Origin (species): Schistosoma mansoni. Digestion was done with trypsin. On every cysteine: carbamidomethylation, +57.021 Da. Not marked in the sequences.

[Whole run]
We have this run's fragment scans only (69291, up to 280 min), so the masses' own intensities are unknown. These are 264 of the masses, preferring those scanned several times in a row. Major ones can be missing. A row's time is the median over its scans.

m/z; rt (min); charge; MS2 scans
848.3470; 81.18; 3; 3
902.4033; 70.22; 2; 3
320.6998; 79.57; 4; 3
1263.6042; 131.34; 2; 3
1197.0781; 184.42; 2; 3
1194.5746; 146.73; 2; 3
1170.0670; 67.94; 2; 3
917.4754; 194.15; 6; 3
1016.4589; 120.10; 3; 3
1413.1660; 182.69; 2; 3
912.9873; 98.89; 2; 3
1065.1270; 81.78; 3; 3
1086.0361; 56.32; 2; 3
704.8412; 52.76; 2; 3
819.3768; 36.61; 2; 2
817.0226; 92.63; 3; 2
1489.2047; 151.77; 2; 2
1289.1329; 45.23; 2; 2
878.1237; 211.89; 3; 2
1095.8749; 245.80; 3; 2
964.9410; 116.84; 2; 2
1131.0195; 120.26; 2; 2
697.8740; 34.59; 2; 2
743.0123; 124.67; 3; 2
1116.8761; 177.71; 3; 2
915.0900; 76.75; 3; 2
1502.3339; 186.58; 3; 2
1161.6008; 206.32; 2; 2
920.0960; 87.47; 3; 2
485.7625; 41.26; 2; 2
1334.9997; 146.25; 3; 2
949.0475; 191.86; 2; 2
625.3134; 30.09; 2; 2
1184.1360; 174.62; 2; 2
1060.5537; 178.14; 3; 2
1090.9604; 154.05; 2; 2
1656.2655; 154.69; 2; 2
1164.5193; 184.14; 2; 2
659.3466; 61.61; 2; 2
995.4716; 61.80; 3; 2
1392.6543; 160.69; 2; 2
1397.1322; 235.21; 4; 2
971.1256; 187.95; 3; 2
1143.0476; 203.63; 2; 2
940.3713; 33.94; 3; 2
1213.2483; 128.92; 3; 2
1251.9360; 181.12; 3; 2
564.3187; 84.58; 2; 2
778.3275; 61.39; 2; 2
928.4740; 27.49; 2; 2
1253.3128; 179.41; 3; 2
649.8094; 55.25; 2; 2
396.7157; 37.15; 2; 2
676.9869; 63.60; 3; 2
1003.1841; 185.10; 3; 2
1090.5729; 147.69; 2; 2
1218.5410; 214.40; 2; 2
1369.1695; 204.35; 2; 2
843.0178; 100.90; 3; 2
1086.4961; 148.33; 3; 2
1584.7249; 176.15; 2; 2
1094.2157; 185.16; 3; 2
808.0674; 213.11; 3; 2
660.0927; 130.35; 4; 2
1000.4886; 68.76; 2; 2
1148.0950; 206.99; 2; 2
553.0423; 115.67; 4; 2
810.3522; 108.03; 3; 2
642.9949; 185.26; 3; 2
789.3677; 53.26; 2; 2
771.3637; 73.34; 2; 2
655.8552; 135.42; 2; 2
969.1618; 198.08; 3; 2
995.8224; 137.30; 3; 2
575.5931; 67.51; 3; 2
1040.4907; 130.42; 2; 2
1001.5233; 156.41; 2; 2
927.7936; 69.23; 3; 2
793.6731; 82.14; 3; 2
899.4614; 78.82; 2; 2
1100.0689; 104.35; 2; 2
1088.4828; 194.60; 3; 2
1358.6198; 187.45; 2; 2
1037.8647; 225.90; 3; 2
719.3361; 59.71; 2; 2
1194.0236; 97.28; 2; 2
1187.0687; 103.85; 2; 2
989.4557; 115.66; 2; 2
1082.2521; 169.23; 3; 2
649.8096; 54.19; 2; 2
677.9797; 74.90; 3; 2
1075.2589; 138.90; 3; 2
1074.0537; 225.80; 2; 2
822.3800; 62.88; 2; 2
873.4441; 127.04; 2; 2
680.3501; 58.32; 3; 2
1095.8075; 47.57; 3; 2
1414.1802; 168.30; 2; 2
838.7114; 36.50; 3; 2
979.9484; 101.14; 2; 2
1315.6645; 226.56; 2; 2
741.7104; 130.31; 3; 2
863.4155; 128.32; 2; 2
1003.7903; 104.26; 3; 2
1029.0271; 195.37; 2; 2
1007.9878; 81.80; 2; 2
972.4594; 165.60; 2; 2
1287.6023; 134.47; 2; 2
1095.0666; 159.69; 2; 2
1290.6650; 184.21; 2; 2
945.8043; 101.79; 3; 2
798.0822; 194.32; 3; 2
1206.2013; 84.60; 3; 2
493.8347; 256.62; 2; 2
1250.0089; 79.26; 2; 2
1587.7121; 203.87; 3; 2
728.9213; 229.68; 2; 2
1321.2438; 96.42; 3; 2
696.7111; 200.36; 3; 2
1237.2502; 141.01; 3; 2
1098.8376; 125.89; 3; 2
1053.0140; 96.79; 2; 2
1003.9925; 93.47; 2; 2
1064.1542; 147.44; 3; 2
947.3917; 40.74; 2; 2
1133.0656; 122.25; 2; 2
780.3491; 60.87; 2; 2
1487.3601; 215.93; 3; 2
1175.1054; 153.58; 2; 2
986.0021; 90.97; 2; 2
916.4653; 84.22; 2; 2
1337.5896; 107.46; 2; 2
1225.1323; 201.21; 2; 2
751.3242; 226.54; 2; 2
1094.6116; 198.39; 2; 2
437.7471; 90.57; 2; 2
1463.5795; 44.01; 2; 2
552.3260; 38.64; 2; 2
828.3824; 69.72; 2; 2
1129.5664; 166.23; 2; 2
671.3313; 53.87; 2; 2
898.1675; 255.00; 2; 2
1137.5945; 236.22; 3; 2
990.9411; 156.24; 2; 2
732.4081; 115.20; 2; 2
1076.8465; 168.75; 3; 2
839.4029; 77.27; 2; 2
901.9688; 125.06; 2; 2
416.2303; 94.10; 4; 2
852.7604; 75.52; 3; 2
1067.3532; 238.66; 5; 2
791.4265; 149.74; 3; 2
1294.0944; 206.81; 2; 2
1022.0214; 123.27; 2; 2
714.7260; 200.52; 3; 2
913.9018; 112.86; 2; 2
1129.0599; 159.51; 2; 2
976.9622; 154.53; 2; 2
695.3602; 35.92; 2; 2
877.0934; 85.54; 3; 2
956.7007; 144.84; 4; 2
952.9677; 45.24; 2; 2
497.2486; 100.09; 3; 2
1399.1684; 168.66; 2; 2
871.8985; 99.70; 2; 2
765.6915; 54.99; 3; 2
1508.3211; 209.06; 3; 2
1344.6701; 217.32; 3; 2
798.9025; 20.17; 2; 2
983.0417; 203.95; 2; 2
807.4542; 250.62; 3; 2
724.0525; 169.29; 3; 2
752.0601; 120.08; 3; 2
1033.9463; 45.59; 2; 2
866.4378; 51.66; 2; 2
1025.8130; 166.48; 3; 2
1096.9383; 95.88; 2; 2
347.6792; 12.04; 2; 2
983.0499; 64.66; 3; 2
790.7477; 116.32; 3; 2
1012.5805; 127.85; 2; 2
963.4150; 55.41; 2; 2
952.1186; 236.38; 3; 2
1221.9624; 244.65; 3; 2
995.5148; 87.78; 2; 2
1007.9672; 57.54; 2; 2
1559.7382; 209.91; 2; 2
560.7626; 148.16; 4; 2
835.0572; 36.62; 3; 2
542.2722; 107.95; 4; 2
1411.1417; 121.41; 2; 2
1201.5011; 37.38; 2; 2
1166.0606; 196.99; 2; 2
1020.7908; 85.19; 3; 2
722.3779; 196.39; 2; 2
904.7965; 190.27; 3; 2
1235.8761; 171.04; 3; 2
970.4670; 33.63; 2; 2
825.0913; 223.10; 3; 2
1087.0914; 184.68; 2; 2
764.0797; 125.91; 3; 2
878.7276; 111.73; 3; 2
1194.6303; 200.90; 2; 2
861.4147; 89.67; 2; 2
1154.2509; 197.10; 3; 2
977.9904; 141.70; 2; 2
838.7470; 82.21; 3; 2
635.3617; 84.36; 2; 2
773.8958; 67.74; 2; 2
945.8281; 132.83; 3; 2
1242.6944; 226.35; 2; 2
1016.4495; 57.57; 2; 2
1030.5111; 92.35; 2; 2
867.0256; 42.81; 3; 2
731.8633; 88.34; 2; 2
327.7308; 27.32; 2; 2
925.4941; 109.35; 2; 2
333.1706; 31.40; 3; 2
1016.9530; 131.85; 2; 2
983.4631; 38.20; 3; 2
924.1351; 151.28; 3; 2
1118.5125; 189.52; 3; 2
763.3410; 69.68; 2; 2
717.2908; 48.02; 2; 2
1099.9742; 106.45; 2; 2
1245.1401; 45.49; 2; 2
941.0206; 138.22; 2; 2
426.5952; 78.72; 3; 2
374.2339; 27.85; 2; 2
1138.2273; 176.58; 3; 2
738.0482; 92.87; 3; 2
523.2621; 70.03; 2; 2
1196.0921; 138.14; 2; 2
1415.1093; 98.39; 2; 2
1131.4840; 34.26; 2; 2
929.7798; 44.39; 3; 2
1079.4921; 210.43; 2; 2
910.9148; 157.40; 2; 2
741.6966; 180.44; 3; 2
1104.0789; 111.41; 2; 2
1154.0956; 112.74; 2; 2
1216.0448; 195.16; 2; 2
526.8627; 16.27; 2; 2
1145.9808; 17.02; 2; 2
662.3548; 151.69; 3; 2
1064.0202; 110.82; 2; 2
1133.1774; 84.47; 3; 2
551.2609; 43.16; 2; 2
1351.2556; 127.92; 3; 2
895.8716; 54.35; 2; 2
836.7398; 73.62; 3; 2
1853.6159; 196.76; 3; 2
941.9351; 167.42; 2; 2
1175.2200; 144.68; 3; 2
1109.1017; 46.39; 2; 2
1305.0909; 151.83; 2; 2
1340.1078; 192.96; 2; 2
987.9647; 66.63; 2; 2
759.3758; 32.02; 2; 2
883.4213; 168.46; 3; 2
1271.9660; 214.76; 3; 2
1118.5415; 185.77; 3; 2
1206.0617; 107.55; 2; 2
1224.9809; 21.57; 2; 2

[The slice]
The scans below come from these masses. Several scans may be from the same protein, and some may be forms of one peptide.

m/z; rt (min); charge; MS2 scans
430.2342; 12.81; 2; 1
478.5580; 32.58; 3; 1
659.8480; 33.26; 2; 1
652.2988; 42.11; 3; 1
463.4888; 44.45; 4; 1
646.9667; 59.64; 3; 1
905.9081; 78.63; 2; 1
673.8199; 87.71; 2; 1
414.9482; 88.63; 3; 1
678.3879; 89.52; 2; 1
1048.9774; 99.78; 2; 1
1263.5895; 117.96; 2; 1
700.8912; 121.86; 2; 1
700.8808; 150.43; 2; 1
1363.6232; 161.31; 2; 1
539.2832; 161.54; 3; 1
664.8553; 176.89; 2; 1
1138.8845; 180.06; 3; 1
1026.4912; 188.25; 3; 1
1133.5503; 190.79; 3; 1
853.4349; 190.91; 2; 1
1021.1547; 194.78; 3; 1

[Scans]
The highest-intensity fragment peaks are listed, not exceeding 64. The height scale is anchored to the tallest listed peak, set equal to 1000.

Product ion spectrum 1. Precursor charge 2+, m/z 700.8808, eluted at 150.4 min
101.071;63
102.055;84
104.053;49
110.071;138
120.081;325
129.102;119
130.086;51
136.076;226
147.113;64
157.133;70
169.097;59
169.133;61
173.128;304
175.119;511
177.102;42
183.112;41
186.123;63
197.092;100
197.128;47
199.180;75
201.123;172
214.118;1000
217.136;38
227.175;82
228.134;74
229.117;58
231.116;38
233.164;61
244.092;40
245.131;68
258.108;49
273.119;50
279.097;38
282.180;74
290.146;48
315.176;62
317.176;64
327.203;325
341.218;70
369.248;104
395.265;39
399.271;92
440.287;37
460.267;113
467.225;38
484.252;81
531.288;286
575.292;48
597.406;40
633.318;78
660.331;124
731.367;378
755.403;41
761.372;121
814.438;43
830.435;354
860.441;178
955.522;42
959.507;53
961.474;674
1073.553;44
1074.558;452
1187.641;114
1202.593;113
Sequences that fit:
1. VNIIMVAEGAIDR 99%
Fragment matches: y1 (175.12), y2 (290.15), y5 (531.29), y6 (660.33), y7 (731.37), y8 (830.44), y9 (961.47), y10 (1074.56), y11 (1187.64), b2 (214.12), b3 (327.20), b4 (440.29), y2-NH3 (273.12), b2-NH3 (197.09), a2 (186.12), internal-II-CO (199.18), internal-ID-CO (201.12), internal-IM-CO (217.14), internal-II (227.18), internal-NI (228.13), internal-ID (229.12), internal-MV (231.12), internal-IM (245.13), internal-AEG (258.11), internal-NII (341.22), imm(E) (102.06), imm(M) (104.05)

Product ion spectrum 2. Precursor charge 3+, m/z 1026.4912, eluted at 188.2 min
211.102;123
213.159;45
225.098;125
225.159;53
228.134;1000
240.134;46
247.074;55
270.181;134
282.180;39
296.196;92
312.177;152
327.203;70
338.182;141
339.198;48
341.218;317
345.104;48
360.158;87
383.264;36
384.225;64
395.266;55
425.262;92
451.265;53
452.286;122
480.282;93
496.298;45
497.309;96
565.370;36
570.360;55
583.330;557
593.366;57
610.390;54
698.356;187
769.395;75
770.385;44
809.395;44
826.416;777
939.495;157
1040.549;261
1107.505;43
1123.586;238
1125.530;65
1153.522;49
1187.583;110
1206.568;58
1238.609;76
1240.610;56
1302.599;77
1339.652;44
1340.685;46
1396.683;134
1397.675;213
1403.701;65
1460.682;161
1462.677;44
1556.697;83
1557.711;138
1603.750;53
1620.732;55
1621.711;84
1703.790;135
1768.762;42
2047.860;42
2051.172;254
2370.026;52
Sequences that fit:
1. LNIVGLVGSIDNDFCGTDM[Oxidation]TIGADSALHR 99%
Fragment matches: y2 (312.18), y3 (425.26), y4 (496.30), y5 (583.33), y6 (698.36), y7 (769.40), y8 (826.42), y9 (939.50), y10 (1040.55), y11 (1187.58), y12 (1302.60), y14 (1460.68), b2 (228.13), b3 (341.22), b5 (497.31), b6 (610.39), y8-NH3 (809.40), y11-CH4SO (1123.59), y12-CH4SO (1238.61), y13-CH4SO (1339.65), y14-CH4SO (1396.68), y16-CH4SO (1703.79), b5-NH3 (480.28), b6-NH3 (593.37), internal-IV (213.16), internal-IVG (270.18), internal-NIV (327.20), internal-DND (345.10), internal-IVGL (383.26), internal-NIVG (384.23), y14-CH4SO 13C (1397.68)

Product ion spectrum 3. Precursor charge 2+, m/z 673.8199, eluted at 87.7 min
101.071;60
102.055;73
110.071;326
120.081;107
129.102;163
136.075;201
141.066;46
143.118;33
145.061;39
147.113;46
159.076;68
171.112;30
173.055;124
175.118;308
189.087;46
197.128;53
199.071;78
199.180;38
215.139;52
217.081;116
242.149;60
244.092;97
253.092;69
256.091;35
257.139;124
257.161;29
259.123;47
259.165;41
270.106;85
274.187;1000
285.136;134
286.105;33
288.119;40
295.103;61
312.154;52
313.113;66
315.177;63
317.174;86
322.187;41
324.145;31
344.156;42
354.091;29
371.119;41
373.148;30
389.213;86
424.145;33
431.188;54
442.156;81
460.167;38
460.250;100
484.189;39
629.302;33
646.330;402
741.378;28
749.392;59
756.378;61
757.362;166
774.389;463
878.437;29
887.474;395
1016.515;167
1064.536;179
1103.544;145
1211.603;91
Sequences that fit:
1. GDASEIQWADVR 99%
Fragment matches: y1 (175.12), y2 (274.19), y3 (389.21), y4 (460.25), y5 (646.33), y6 (774.39), y7 (887.47), y8 (1016.52), y9 (1103.54), b2 (173.06), b3 (244.09), b5 (460.17), y2-NH3 (257.16), y5-NH3 (629.30), y6-H2O (756.38), y6-NH3 (757.36), b4-H2O (313.11), b5-H2O (442.16), a2 (145.06), internal-AS-H2O (141.07), internal-AS (159.08), internal-SE-CO (189.09), internal-SE-H2O (199.07), internal-SE (217.08), internal-IQ (242.15), internal-ASE-H2O (270.11), internal-ASE (288.12), internal-WAD (373.15), imm(Q) (101.07), imm(E) (102.06)

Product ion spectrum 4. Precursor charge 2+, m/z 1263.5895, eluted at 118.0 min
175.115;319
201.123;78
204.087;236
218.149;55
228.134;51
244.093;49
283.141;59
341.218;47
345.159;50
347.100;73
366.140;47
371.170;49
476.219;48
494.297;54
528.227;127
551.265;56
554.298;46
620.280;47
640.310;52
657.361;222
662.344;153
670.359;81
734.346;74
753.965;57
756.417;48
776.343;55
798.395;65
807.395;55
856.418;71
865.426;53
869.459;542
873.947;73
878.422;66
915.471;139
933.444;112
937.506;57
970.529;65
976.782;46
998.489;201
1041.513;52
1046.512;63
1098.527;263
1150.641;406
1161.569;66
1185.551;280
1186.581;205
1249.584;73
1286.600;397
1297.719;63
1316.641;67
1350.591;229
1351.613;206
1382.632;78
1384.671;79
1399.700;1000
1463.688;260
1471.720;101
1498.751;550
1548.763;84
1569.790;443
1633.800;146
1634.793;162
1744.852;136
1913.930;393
Sequences that fit:
1. GQFTGECIAVLTSGGDAQGM[Oxidation]NAAVR 60%
Fragment matches: y9 (933.44), y14 (1350.59), y15 (1463.69), y17 (1633.80), y18 2+ (873.95), y7-CH4SO (670.36), y9-CH4SO (869.46), y12-CH4SO (1098.53), y13-CH4SO (1185.55), y14-CH4SO (1286.60), y16-CH4SO (1498.75), y17-CH4SO (1569.79), y18-NH3 2+ (865.43), y17 13C (1634.79)

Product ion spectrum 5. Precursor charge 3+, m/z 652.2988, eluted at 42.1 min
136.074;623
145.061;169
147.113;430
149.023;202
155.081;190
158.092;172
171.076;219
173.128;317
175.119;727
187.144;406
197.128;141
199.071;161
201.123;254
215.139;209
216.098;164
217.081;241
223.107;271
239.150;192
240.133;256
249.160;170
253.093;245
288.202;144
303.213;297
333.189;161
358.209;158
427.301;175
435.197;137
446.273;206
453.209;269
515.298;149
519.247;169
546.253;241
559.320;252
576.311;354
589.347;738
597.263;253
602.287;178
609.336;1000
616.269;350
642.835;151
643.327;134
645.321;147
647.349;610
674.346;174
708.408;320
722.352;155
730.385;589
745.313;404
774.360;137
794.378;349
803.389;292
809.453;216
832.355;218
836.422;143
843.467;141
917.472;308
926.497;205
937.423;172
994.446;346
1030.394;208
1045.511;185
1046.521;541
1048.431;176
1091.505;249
Sequences that fit:
1. HDSLYESESIM[Oxidation]AGTDRK 99%
Fragment matches: y1 (147.11), y2 (303.21), y5 (576.31), y6 (647.35), y7 (794.38), b2 (253.09), b4 (453.21), b5 (616.27), b6 (745.31), b7 (832.36), b9 (1048.43), y7-CH4SO (730.39), y8-CH4SO (843.47), b4-H2O (435.20), b9-H2O (1030.39), imm(Y) (136.07)
Another precursor seems to contribute: QKEIEDALAER/2 at m/z 651.34, with y1 (175.12), y5 (559.32), y6 (674.35), y7 (803.39), y9 (1045.51)

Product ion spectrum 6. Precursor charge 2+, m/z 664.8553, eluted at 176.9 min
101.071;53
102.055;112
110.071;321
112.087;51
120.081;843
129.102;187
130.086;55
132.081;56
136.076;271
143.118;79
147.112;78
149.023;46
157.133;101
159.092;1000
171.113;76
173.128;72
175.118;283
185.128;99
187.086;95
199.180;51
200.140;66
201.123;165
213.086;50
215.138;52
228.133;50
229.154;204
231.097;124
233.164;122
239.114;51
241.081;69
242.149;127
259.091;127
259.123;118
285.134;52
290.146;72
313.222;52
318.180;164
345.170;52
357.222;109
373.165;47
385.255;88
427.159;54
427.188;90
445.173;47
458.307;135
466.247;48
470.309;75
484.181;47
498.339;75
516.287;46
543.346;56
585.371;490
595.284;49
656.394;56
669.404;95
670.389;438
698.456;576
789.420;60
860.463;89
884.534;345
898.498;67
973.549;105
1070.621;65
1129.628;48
Sequences that fit:
1. EEWWLSLRPL 99%
Fragment matches: y2 (229.15), y3 (385.26), y4 (498.34), y5 (585.37), y6 (698.46), y7 (884.53), y8 (1070.62), b2 (259.09), b3 (445.17), b2-H2O (241.08), b3-H2O (427.16), a1 (102.06), a2 (231.10), internal-SLR (357.22), internal-LSLR (470.31), imm(R-NH3) (112.09), imm(W) (159.09)

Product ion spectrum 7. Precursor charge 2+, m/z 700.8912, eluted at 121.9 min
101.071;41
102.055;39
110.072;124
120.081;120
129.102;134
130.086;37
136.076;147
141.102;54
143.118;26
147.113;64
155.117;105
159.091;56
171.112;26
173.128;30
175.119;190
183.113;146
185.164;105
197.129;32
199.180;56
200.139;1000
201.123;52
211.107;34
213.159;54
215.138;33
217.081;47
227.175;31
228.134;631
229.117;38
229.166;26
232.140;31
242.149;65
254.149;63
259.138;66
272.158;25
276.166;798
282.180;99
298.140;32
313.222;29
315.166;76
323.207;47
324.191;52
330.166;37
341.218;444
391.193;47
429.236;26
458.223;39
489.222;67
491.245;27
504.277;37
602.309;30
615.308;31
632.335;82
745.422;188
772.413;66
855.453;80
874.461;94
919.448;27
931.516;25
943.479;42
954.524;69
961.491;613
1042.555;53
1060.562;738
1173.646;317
Sequences that fit:
1. NLIVSELQLDTR 99%
Fragment matches: y1 (175.12), y2 (276.17), y3 (391.19), y4 (504.28), y5 (632.34), y6 (745.42), y7 (874.46), y8 (961.49), y9 (1060.56), y10 (1173.65), b2 (228.13), b3 (341.22), y2-NH3 (259.14), y5-NH3 (615.31), y8-H2O (943.48), y9-H2O (1042.56), b2-NH3 (211.11), b3-H2O (323.21), b3-NH3 (324.19), a2 (200.14), a3 (313.22), internal-IV-CO (185.16), internal-LI-CO (199.18), internal-LD-CO (201.12), internal-IV (213.16), internal-SE (217.08), internal-LI (227.18), internal-LD (229.12), internal-LQ (242.15), internal-SEL (330.17), internal-IVSE (429.24), internal-SELQ (458.22), imm(Q) (101.07), imm(E) (102.06)

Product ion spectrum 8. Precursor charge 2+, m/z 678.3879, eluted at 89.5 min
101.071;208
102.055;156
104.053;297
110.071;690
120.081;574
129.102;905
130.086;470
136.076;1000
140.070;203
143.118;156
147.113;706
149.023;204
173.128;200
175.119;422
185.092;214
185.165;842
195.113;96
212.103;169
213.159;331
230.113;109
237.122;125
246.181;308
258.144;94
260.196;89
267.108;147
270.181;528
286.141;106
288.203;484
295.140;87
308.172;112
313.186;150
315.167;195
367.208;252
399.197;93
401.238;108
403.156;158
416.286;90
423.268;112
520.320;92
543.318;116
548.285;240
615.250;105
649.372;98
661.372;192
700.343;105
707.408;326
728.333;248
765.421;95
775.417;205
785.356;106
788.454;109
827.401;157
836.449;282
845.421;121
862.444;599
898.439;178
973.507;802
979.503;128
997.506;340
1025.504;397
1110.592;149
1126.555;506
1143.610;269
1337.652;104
Sequences that fit:
1. VIGIHEGFSGLVK 99%
Fragment matches: y1 (147.11), y2 (246.18), y4 (416.29), y7 (707.41), y8 (836.45), y9 (973.51), y11 (1143.61), b2 (213.16), b3 (270.18), b5 (520.32), b10 (997.51), b11 (1110.59), y1-H2O (129.10), y1-NH3 (130.09), b10-H2O (979.50), a2 (185.17), internal-SGL (258.14), internal-HE (267.11), internal-GIH (308.17), imm(E) (102.06), imm(H) (110.07), imm(F) (120.08)
Another precursor seems to contribute: QTTYSNIMELR/2 at m/z 678.34, with y1 (175.12), b2 (230.11), y2 (288.20), y4 (548.29), y5 (661.37), y7 (862.44), y8 (1025.50), y9 (1126.56)

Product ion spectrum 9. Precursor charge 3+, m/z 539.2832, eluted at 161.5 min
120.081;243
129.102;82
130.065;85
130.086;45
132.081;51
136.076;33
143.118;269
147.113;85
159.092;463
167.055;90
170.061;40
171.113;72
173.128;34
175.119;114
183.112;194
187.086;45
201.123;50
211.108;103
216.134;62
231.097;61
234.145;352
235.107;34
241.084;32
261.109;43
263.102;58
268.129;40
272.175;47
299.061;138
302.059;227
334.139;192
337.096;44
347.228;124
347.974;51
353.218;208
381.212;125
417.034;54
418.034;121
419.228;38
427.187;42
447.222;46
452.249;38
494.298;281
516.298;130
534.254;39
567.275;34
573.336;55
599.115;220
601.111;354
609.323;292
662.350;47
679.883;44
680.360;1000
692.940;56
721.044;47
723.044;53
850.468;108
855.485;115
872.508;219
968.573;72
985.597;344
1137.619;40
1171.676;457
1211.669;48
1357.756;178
Against scan 6, the neutral mass is about 287.13 Da heavier. Shifted by that mass: that scan's y2 to 516.30 (y4 here), y5 to 872.51 (y7 here), y6 to 985.60 (y8 here), y7 to 1171.68 (y9 here), y8 to 1357.76 (y10 here).
Sequences that fit:
1. EEWWLSLRPLMR 99%
Fragment matches: y1 (175.12), y4 (516.30), y7 (872.51), y8 (985.60), y9 (1171.68), y10 (1357.76), y7-NH3 (855.49), y8-NH3 (968.57), b2-H2O (241.08), a2 (231.10), imm(W) (159.09)

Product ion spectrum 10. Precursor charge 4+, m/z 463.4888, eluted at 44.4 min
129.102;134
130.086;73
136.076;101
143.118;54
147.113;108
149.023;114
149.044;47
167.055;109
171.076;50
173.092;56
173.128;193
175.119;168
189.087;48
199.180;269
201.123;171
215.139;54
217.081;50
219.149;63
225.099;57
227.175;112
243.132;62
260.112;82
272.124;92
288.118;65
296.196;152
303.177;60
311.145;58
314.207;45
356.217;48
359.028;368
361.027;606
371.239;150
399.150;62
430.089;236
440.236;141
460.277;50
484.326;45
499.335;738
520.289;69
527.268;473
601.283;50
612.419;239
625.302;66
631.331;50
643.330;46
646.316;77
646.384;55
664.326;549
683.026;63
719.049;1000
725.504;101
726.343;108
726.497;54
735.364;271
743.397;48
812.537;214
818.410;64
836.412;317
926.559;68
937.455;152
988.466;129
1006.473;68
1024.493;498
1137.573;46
Sequences that fit:
1. IIEATDAISTTAHSHQR 99%
Fragment matches: y1 (175.12), y2 (303.18), y3 (440.24), y4 (527.27), y5 (664.33), y6 (735.36), y7 (836.41), y8 (937.46), y9 (1024.49), y10 (1137.57), b2 (227.18), b3 (356.22), b6 (643.33), y5-H2O (646.32), y9-H2O (1006.47), a2 (199.18), internal-ATD (288.12)

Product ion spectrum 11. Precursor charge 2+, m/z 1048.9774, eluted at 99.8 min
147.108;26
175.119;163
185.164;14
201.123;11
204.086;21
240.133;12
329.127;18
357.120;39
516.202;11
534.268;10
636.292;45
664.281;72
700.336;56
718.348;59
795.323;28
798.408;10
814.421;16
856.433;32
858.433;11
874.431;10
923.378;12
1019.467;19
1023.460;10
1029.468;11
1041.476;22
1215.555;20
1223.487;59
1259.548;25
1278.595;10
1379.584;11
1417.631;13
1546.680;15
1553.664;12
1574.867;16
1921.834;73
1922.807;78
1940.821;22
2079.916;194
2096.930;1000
Sequences that fit:
1. CN[Ammonia-loss]VLGHMQQGDRPSPFDR 35%
Fragment matches: y1 (175.12), y4 (534.27), y6 (718.35), b3 (357.12), b6 (664.28), b7 (795.32), b8 (923.38), b11 (1223.49), b12 (1379.58), b17 (1922.81), y6-H2O (700.34), y7-H2O (856.43), y9-NH3 (1029.47), y13-NH3 (1553.66), a3 (329.13), a6 (636.29), precursor (2096.93)

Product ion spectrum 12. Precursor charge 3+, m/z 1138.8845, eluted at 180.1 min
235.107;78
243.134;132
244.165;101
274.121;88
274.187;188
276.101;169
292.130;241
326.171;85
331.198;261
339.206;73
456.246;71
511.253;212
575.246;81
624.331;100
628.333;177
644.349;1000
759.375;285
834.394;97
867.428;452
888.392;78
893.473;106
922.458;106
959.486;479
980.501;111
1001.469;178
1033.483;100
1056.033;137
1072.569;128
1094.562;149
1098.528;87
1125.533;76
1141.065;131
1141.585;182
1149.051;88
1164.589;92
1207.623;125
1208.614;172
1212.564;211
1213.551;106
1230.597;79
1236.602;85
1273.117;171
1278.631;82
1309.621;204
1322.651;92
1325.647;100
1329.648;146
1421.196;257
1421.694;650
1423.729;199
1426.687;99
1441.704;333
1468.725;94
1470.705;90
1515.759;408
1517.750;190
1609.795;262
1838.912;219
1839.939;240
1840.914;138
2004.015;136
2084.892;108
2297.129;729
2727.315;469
Sequences that fit:
1. M[Oxidation]GAEAVLALMDADRDPNLPSCVISLDGNQAVR 90%
Fragment matches: y2 (274.19), y6 (644.35), y9 (959.49), y10 (1072.57), y14 (1515.76), y17 (1839.94), y19 2+ (1056.03), y21 (2297.13), y21 2+ (1149.05), y25 (2727.32), b3 (276.10), b6 (575.25), b8 (759.38), b6-CH4SO (511.25), b7-CH4SO (624.33), b20-H2O 2+ (1033.48)

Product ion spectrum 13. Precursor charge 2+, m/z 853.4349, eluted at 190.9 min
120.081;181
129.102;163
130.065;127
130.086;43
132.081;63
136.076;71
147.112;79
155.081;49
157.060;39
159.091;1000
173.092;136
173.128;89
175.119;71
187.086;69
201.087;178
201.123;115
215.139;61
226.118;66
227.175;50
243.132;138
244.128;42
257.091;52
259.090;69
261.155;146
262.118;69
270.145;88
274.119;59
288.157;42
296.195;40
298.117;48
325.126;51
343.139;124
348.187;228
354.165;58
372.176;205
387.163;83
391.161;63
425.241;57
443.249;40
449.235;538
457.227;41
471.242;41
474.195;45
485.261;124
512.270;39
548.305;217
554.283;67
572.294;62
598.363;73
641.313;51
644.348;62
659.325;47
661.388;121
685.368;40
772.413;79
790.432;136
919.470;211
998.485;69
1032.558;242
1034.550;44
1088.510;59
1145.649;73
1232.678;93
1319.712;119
Sequences that fit:
1. AEWSSLLEELVTSNK 99%
Fragment matches: y1 (147.11), y2 (261.16), y3 (348.19), y4 (449.24), y5 (548.31), y6 (661.39), y7 (790.43), y8 (919.47), y9 (1032.56), y10 (1145.65), y11 (1232.68), y12 (1319.71), b2 (201.09), b3 (387.16), b4 (474.20), y1-H2O (129.10), y1-NH3 (130.09), y2-NH3 (244.13), y7-H2O (772.41), a2 (173.09), internal-SL-CO (173.13), internal-SL (201.12), internal-LE-CO (215.14), internal-LL (227.18), internal-LE (243.13), internal-SSL-H2O (270.15), internal-WS (274.12), internal-SSL (288.16), internal-LEE-H2O (354.17), internal-LEE (372.18), internal-SLLE (443.25), internal-EELV (471.24), internal-LLEE (485.26), imm(W) (159.09)

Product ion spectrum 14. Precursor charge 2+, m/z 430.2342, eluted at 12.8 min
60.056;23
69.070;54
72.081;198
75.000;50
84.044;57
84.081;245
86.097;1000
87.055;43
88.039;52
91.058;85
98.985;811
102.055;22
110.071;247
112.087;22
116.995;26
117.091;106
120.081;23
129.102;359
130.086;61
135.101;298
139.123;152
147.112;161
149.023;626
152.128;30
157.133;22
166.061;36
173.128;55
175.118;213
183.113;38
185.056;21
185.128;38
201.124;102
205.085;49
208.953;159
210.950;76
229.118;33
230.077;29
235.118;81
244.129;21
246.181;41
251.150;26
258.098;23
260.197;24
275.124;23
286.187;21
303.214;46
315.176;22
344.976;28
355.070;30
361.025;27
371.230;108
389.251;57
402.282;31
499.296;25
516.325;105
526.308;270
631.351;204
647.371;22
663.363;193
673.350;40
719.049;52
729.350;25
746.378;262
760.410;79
Sequences that fit:
1. IDDNVKR 99%
Fragment matches: y1 (175.12), y2 (303.21), y3 (402.28), y4 (516.33), y5 (631.35), y6 (746.38), b2 (229.12), y2-NH3 (286.19), y4-NH3 (499.30), y6-NH3 (729.35), a2 (201.12), imm(V) (72.08), imm(K-NH3) (84.08), imm(L/I) (86.10), imm(N) (87.06), imm(D) (88.04), imm(R-NH3) (112.09)

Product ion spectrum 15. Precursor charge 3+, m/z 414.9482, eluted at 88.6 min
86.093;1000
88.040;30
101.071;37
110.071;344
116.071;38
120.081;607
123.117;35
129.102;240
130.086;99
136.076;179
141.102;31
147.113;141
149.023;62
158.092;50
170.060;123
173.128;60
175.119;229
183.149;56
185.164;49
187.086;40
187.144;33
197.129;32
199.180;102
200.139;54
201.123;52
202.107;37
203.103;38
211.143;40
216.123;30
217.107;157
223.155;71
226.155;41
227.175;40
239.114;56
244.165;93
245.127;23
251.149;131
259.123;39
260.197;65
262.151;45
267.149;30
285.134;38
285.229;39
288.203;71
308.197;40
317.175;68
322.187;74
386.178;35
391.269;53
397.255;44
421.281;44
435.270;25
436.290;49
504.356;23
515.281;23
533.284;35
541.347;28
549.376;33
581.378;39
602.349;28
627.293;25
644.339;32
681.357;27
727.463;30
Sequences that fit:
1. KPPLLLALHLK 99%
Fragment matches: y1 (147.11), y2 (260.20), y3 (397.26), y5 (581.38), b2 (226.16), b4 (436.29), b5 (549.38), y1-H2O (129.10), y1-NH3 (130.09), imm(H) (110.07)

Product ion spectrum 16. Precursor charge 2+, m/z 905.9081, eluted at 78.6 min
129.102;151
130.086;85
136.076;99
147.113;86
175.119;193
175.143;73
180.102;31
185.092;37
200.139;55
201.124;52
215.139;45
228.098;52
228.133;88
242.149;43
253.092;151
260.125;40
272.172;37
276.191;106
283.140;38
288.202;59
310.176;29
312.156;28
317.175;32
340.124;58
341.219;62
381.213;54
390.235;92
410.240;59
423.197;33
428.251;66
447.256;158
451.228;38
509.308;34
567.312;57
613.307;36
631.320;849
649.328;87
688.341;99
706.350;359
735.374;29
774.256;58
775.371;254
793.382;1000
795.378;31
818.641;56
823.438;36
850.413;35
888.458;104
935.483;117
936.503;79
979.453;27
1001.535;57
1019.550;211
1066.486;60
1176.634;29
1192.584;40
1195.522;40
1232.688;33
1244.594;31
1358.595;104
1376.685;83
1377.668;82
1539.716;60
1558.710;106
Sequences that fit:
1. HDSLYESESIMAGTDR 90%
Fragment matches: y1 (175.12), y8 (850.41), y9 (979.45), y10 (1066.49), y11 (1195.52), y12 (1358.60), y14 (1558.71), b2 (253.09), b3 (340.12), imm(Y) (136.08)

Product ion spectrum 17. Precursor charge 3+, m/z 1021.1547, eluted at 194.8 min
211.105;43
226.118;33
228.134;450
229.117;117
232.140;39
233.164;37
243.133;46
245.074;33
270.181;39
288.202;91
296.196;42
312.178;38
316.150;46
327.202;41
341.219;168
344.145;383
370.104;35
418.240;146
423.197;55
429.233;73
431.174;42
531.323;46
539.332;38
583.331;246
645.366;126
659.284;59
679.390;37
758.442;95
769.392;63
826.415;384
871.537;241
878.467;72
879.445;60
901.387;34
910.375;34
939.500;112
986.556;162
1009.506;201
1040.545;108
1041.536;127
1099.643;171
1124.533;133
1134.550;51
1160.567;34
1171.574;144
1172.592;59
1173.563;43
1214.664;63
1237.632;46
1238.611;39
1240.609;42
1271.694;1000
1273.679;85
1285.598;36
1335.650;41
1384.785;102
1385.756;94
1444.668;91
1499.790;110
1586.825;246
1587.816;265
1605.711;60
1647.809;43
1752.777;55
Against scan 2, the neutral mass is about 16.01 Da lighter. Shared peaks include that scan's b2, b3, y2, y5, y7, y8, y9 and y10. Shifted by that mass: that scan's y11 to 1171.57, y14 to 1444.67.
Sequences that fit:
1. LNIVGLVGSIDNDFCGTDMTIGADSALHR 90%
Fragment matches: y2 (312.18), y5 (583.33), y7 (769.39), y8 (826.42), y9 (939.50), y10 (1040.55), y11 (1171.57), y14 (1444.67), b2 (228.13), b3 (341.22), b2-NH3 (211.11), internal-IVG (270.18), internal-SID (316.15), internal-NIV (327.20)

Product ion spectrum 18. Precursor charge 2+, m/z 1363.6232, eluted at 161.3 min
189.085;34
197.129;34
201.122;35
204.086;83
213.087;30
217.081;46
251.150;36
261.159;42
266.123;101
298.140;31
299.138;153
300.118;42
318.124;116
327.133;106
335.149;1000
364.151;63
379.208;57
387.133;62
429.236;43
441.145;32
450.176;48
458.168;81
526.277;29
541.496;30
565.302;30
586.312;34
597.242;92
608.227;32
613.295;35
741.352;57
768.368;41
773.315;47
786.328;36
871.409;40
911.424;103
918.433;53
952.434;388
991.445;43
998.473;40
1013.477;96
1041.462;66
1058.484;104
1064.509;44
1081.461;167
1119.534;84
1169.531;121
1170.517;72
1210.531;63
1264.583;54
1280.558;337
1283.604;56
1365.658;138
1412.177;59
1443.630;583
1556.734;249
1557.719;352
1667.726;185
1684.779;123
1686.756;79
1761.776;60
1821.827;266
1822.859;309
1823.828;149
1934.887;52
Sequences that fit:
1. YYTSEFIHQLYAQEGQGIFDCR via the M+1 peak 99%
Fragment matches: y2 (335.15), y3 (450.18), y4 (597.24), y8 (952.43), y9 (1081.46), y11 (1280.56), y12 (1443.63), y13 (1556.73), y14 (1684.78), y15 (1821.83), y15 2+ (911.42), y16 (1934.89), b2 (327.13), b8 (1041.46), b9 (1169.53), y2-NH3 (318.12), y14-NH3 (1667.73), b6-H2O (773.32), b10-H2O (1264.58), a2 (299.14), a8 (1013.48), internal-TS (189.09), internal-SE (217.08), internal-IH (251.15), internal-FI (261.16), internal-HQ (266.12), internal-SEF (364.15), internal-IHQ (379.21), internal-FIHQ (526.28)

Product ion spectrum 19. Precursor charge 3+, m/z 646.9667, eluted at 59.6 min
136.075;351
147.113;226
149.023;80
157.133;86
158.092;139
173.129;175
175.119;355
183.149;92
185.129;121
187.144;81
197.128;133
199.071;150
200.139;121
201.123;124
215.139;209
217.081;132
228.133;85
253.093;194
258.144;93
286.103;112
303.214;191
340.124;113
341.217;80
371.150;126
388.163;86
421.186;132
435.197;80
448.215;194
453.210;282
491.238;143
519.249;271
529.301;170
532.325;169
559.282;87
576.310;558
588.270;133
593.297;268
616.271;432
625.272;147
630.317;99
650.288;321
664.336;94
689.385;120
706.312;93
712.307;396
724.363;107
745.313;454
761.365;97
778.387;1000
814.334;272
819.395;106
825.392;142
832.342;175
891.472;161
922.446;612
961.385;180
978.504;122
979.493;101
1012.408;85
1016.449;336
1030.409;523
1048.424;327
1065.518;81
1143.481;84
Relative to scan 5, this peptide measures about 16.00 Da lighter. The peaks in common include scan 5's b4, b5, b6, b7, b9, y1, y2 and y5. Moved by the same mass: scan 5's y7 to 778.39.
Sequences that fit:
1. HDSLYESESIMAGTDRK 99%
Fragment matches: y1 (147.11), y2 (303.21), y5 (576.31), y7 (778.39), y8 (891.47), y9 (978.50), b2 (253.09), b3 (340.12), b4 (453.21), b5 (616.27), b6 (745.31), b7 (832.34), b8 (961.39), b9 (1048.42), y5-NH3 (559.28), y6-NH3 (630.32), y7-NH3 (761.37), b4-H2O (435.20), b7-H2O (814.33), b9-H2O (1030.41), b10-H2O (1143.48), internal-SL-CO (173.13), internal-ES-H2O (199.07), internal-SL (201.12), internal-ES (217.08), imm(Y) (136.08)

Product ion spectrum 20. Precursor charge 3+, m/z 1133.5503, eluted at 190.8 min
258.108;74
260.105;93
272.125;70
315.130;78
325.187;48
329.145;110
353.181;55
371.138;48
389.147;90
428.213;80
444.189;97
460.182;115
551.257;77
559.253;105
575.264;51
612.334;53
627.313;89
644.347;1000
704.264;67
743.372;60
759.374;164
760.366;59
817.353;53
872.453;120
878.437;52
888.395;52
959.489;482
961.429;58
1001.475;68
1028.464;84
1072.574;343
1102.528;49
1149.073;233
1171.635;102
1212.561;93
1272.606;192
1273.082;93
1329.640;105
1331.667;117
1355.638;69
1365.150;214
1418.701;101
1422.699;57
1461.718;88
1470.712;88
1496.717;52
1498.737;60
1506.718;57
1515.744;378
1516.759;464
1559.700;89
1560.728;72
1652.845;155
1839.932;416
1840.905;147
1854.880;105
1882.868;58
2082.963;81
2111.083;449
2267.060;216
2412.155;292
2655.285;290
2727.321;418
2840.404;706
Against scan 12, the neutral mass is about 16.00 Da lighter. Shared peaks include scan 12's y6, y9, y10, y14, y17, y21 2+ and y25. Shifted by that mass: scan 12's b3 to 260.11, b6 to 559.25, b8 to 743.37.
Sequences that fit:
1. MGAEAVLALMDADRDPNLPSCVISLDGNQAVR 99%
Fragment matches: y6 (644.35), y7 (759.37), y8 (872.45), y9 (959.49), y10 (1072.57), y11 (1171.64), y12 (1331.67), y13 (1418.70), y14 (1515.74), y17 (1839.93), y19 (2111.08), y21 2+ (1149.07), y22 (2412.16), y25 (2727.32), y26 (2840.40), b3 (260.11), b4 (389.15), b5 (460.18), b6 (559.25), b8 (743.37), b11 (1102.53), b15 (1559.70), y6-NH3 (627.31), y8-NH3 2+ (428.21), y14-NH3 (1498.74), y25-NH3 2+ (1355.64), y27-NH3 2+ (1461.72), b4-H2O (371.14), internal-GAE (258.11), internal-AEA (272.13), internal-PNL (325.19), internal-GAEA (329.15), internal-PSCV (444.19), y14 13C (1516.76)

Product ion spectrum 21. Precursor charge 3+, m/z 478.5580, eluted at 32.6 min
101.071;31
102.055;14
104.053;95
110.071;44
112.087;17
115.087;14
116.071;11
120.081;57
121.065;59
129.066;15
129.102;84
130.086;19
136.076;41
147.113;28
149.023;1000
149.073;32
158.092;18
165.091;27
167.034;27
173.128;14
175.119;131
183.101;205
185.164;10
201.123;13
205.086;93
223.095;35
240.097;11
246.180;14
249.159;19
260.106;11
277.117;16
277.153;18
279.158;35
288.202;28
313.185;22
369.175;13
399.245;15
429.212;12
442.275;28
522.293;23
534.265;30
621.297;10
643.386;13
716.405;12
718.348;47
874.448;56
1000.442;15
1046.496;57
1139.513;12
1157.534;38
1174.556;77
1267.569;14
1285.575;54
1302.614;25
Sequences that fit:
1. MQQGDRPSPFDR 99%
Fragment matches: y1 (175.12), y4 (534.27), y5 (621.30), y6 (718.35), y7 (874.45), y9 (1046.50), y10 (1174.56), y11 (1302.61), b2 (260.11), y1-NH3 (158.09), y7-NH3 2+ (429.21), y10-NH3 (1157.53), imm(Q) (101.07), imm(M) (104.05), imm(R-NH3) (112.09), imm(F) (120.08)

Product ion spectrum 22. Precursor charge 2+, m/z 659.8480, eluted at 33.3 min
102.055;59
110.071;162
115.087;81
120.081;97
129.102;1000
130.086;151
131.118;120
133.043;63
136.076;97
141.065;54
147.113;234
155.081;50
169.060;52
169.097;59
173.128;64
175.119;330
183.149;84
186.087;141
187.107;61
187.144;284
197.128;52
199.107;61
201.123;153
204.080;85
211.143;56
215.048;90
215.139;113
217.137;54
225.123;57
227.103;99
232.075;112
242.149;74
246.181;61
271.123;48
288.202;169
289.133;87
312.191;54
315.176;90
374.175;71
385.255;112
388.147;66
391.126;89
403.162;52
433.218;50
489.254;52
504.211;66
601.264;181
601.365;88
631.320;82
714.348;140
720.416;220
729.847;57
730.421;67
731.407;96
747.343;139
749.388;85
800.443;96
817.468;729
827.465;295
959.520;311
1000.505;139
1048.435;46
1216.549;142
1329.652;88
Sequences that fit:
1. ACKPITCEIVK 90%
Fragment matches: y1 (147.11), y2 (246.18), y6 (749.39), y8 (959.52), b2 (232.08), y1-H2O (129.10), y1-NH3 (130.09), a2 (204.08), imm(E) (102.06), imm(C(cam)) (133.04)

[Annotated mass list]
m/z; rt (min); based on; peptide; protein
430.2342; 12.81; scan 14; IDDNVKR; PFK
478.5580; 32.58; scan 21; MQQGDRPSPFDR; PFK
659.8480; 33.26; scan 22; ACKPITCEIVK; PFK
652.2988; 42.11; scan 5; HDSLYESESIM[Oxidation]AGTDRK; PFK
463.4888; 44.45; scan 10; IIEATDAISTTAHSHQR; PFK
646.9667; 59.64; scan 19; HDSLYESESIMAGTDRK; PFK
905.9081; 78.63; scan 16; HDSLYESESIMAGTDR; PFK
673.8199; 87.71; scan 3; GDASEIQWADVR; PFK
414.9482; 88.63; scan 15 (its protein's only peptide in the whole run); KPPLLLALHLK; Ubiquitin carboxyl-terminal hydrolase (A0A3Q0KBD5) (rests on one peptide)
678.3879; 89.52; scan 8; VIGIHEGFSGLVK; PFK
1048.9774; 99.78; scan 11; CN[Ammonia-loss]VLGHMQQGDRPSPFDR (only a guess); PFK, if the peptide is right
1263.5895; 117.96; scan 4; GQFTGECIAVLTSGGDAQGM[Oxidation]NAAVR (uncertain); PFK, if the peptide is right
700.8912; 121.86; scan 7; NLIVSELQLDTR; PFK
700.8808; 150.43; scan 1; VNIIMVAEGAIDR; PFK
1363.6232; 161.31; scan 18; YYTSEFIHQLYAQEGQGIFDCR via the M+1 peak; a variant or close relative of PFK
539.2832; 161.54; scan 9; EEWWLSLRPLMR; PFK
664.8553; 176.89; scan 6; EEWWLSLRPL; PFK
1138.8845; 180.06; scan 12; M[Oxidation]GAEAVLALMDADRDPNLPSCVISLDGNQAVR; PFK
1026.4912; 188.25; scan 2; LNIVGLVGSIDNDFCGTDM[Oxidation]TIGADSALHR; PFK
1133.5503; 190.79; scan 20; MGAEAVLALMDADRDPNLPSCVISLDGNQAVR; PFK
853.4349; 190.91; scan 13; AEWSSLLEELVTSNK; PFK
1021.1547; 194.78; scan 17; LNIVGLVGSIDNDFCGTDMTIGADSALHR; PFK

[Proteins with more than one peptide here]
- Scans 1, 2, 3, 5, 6, 7, 8, 9, 10, 12, 13, 14, 16, 17, 18, 19, 20, 21 and 22: 16 peptides of ATP-dependent 6-phosphofructokinase (PFK, Q27778) or of its close relatives. Scans 4 and 11 may belong here too.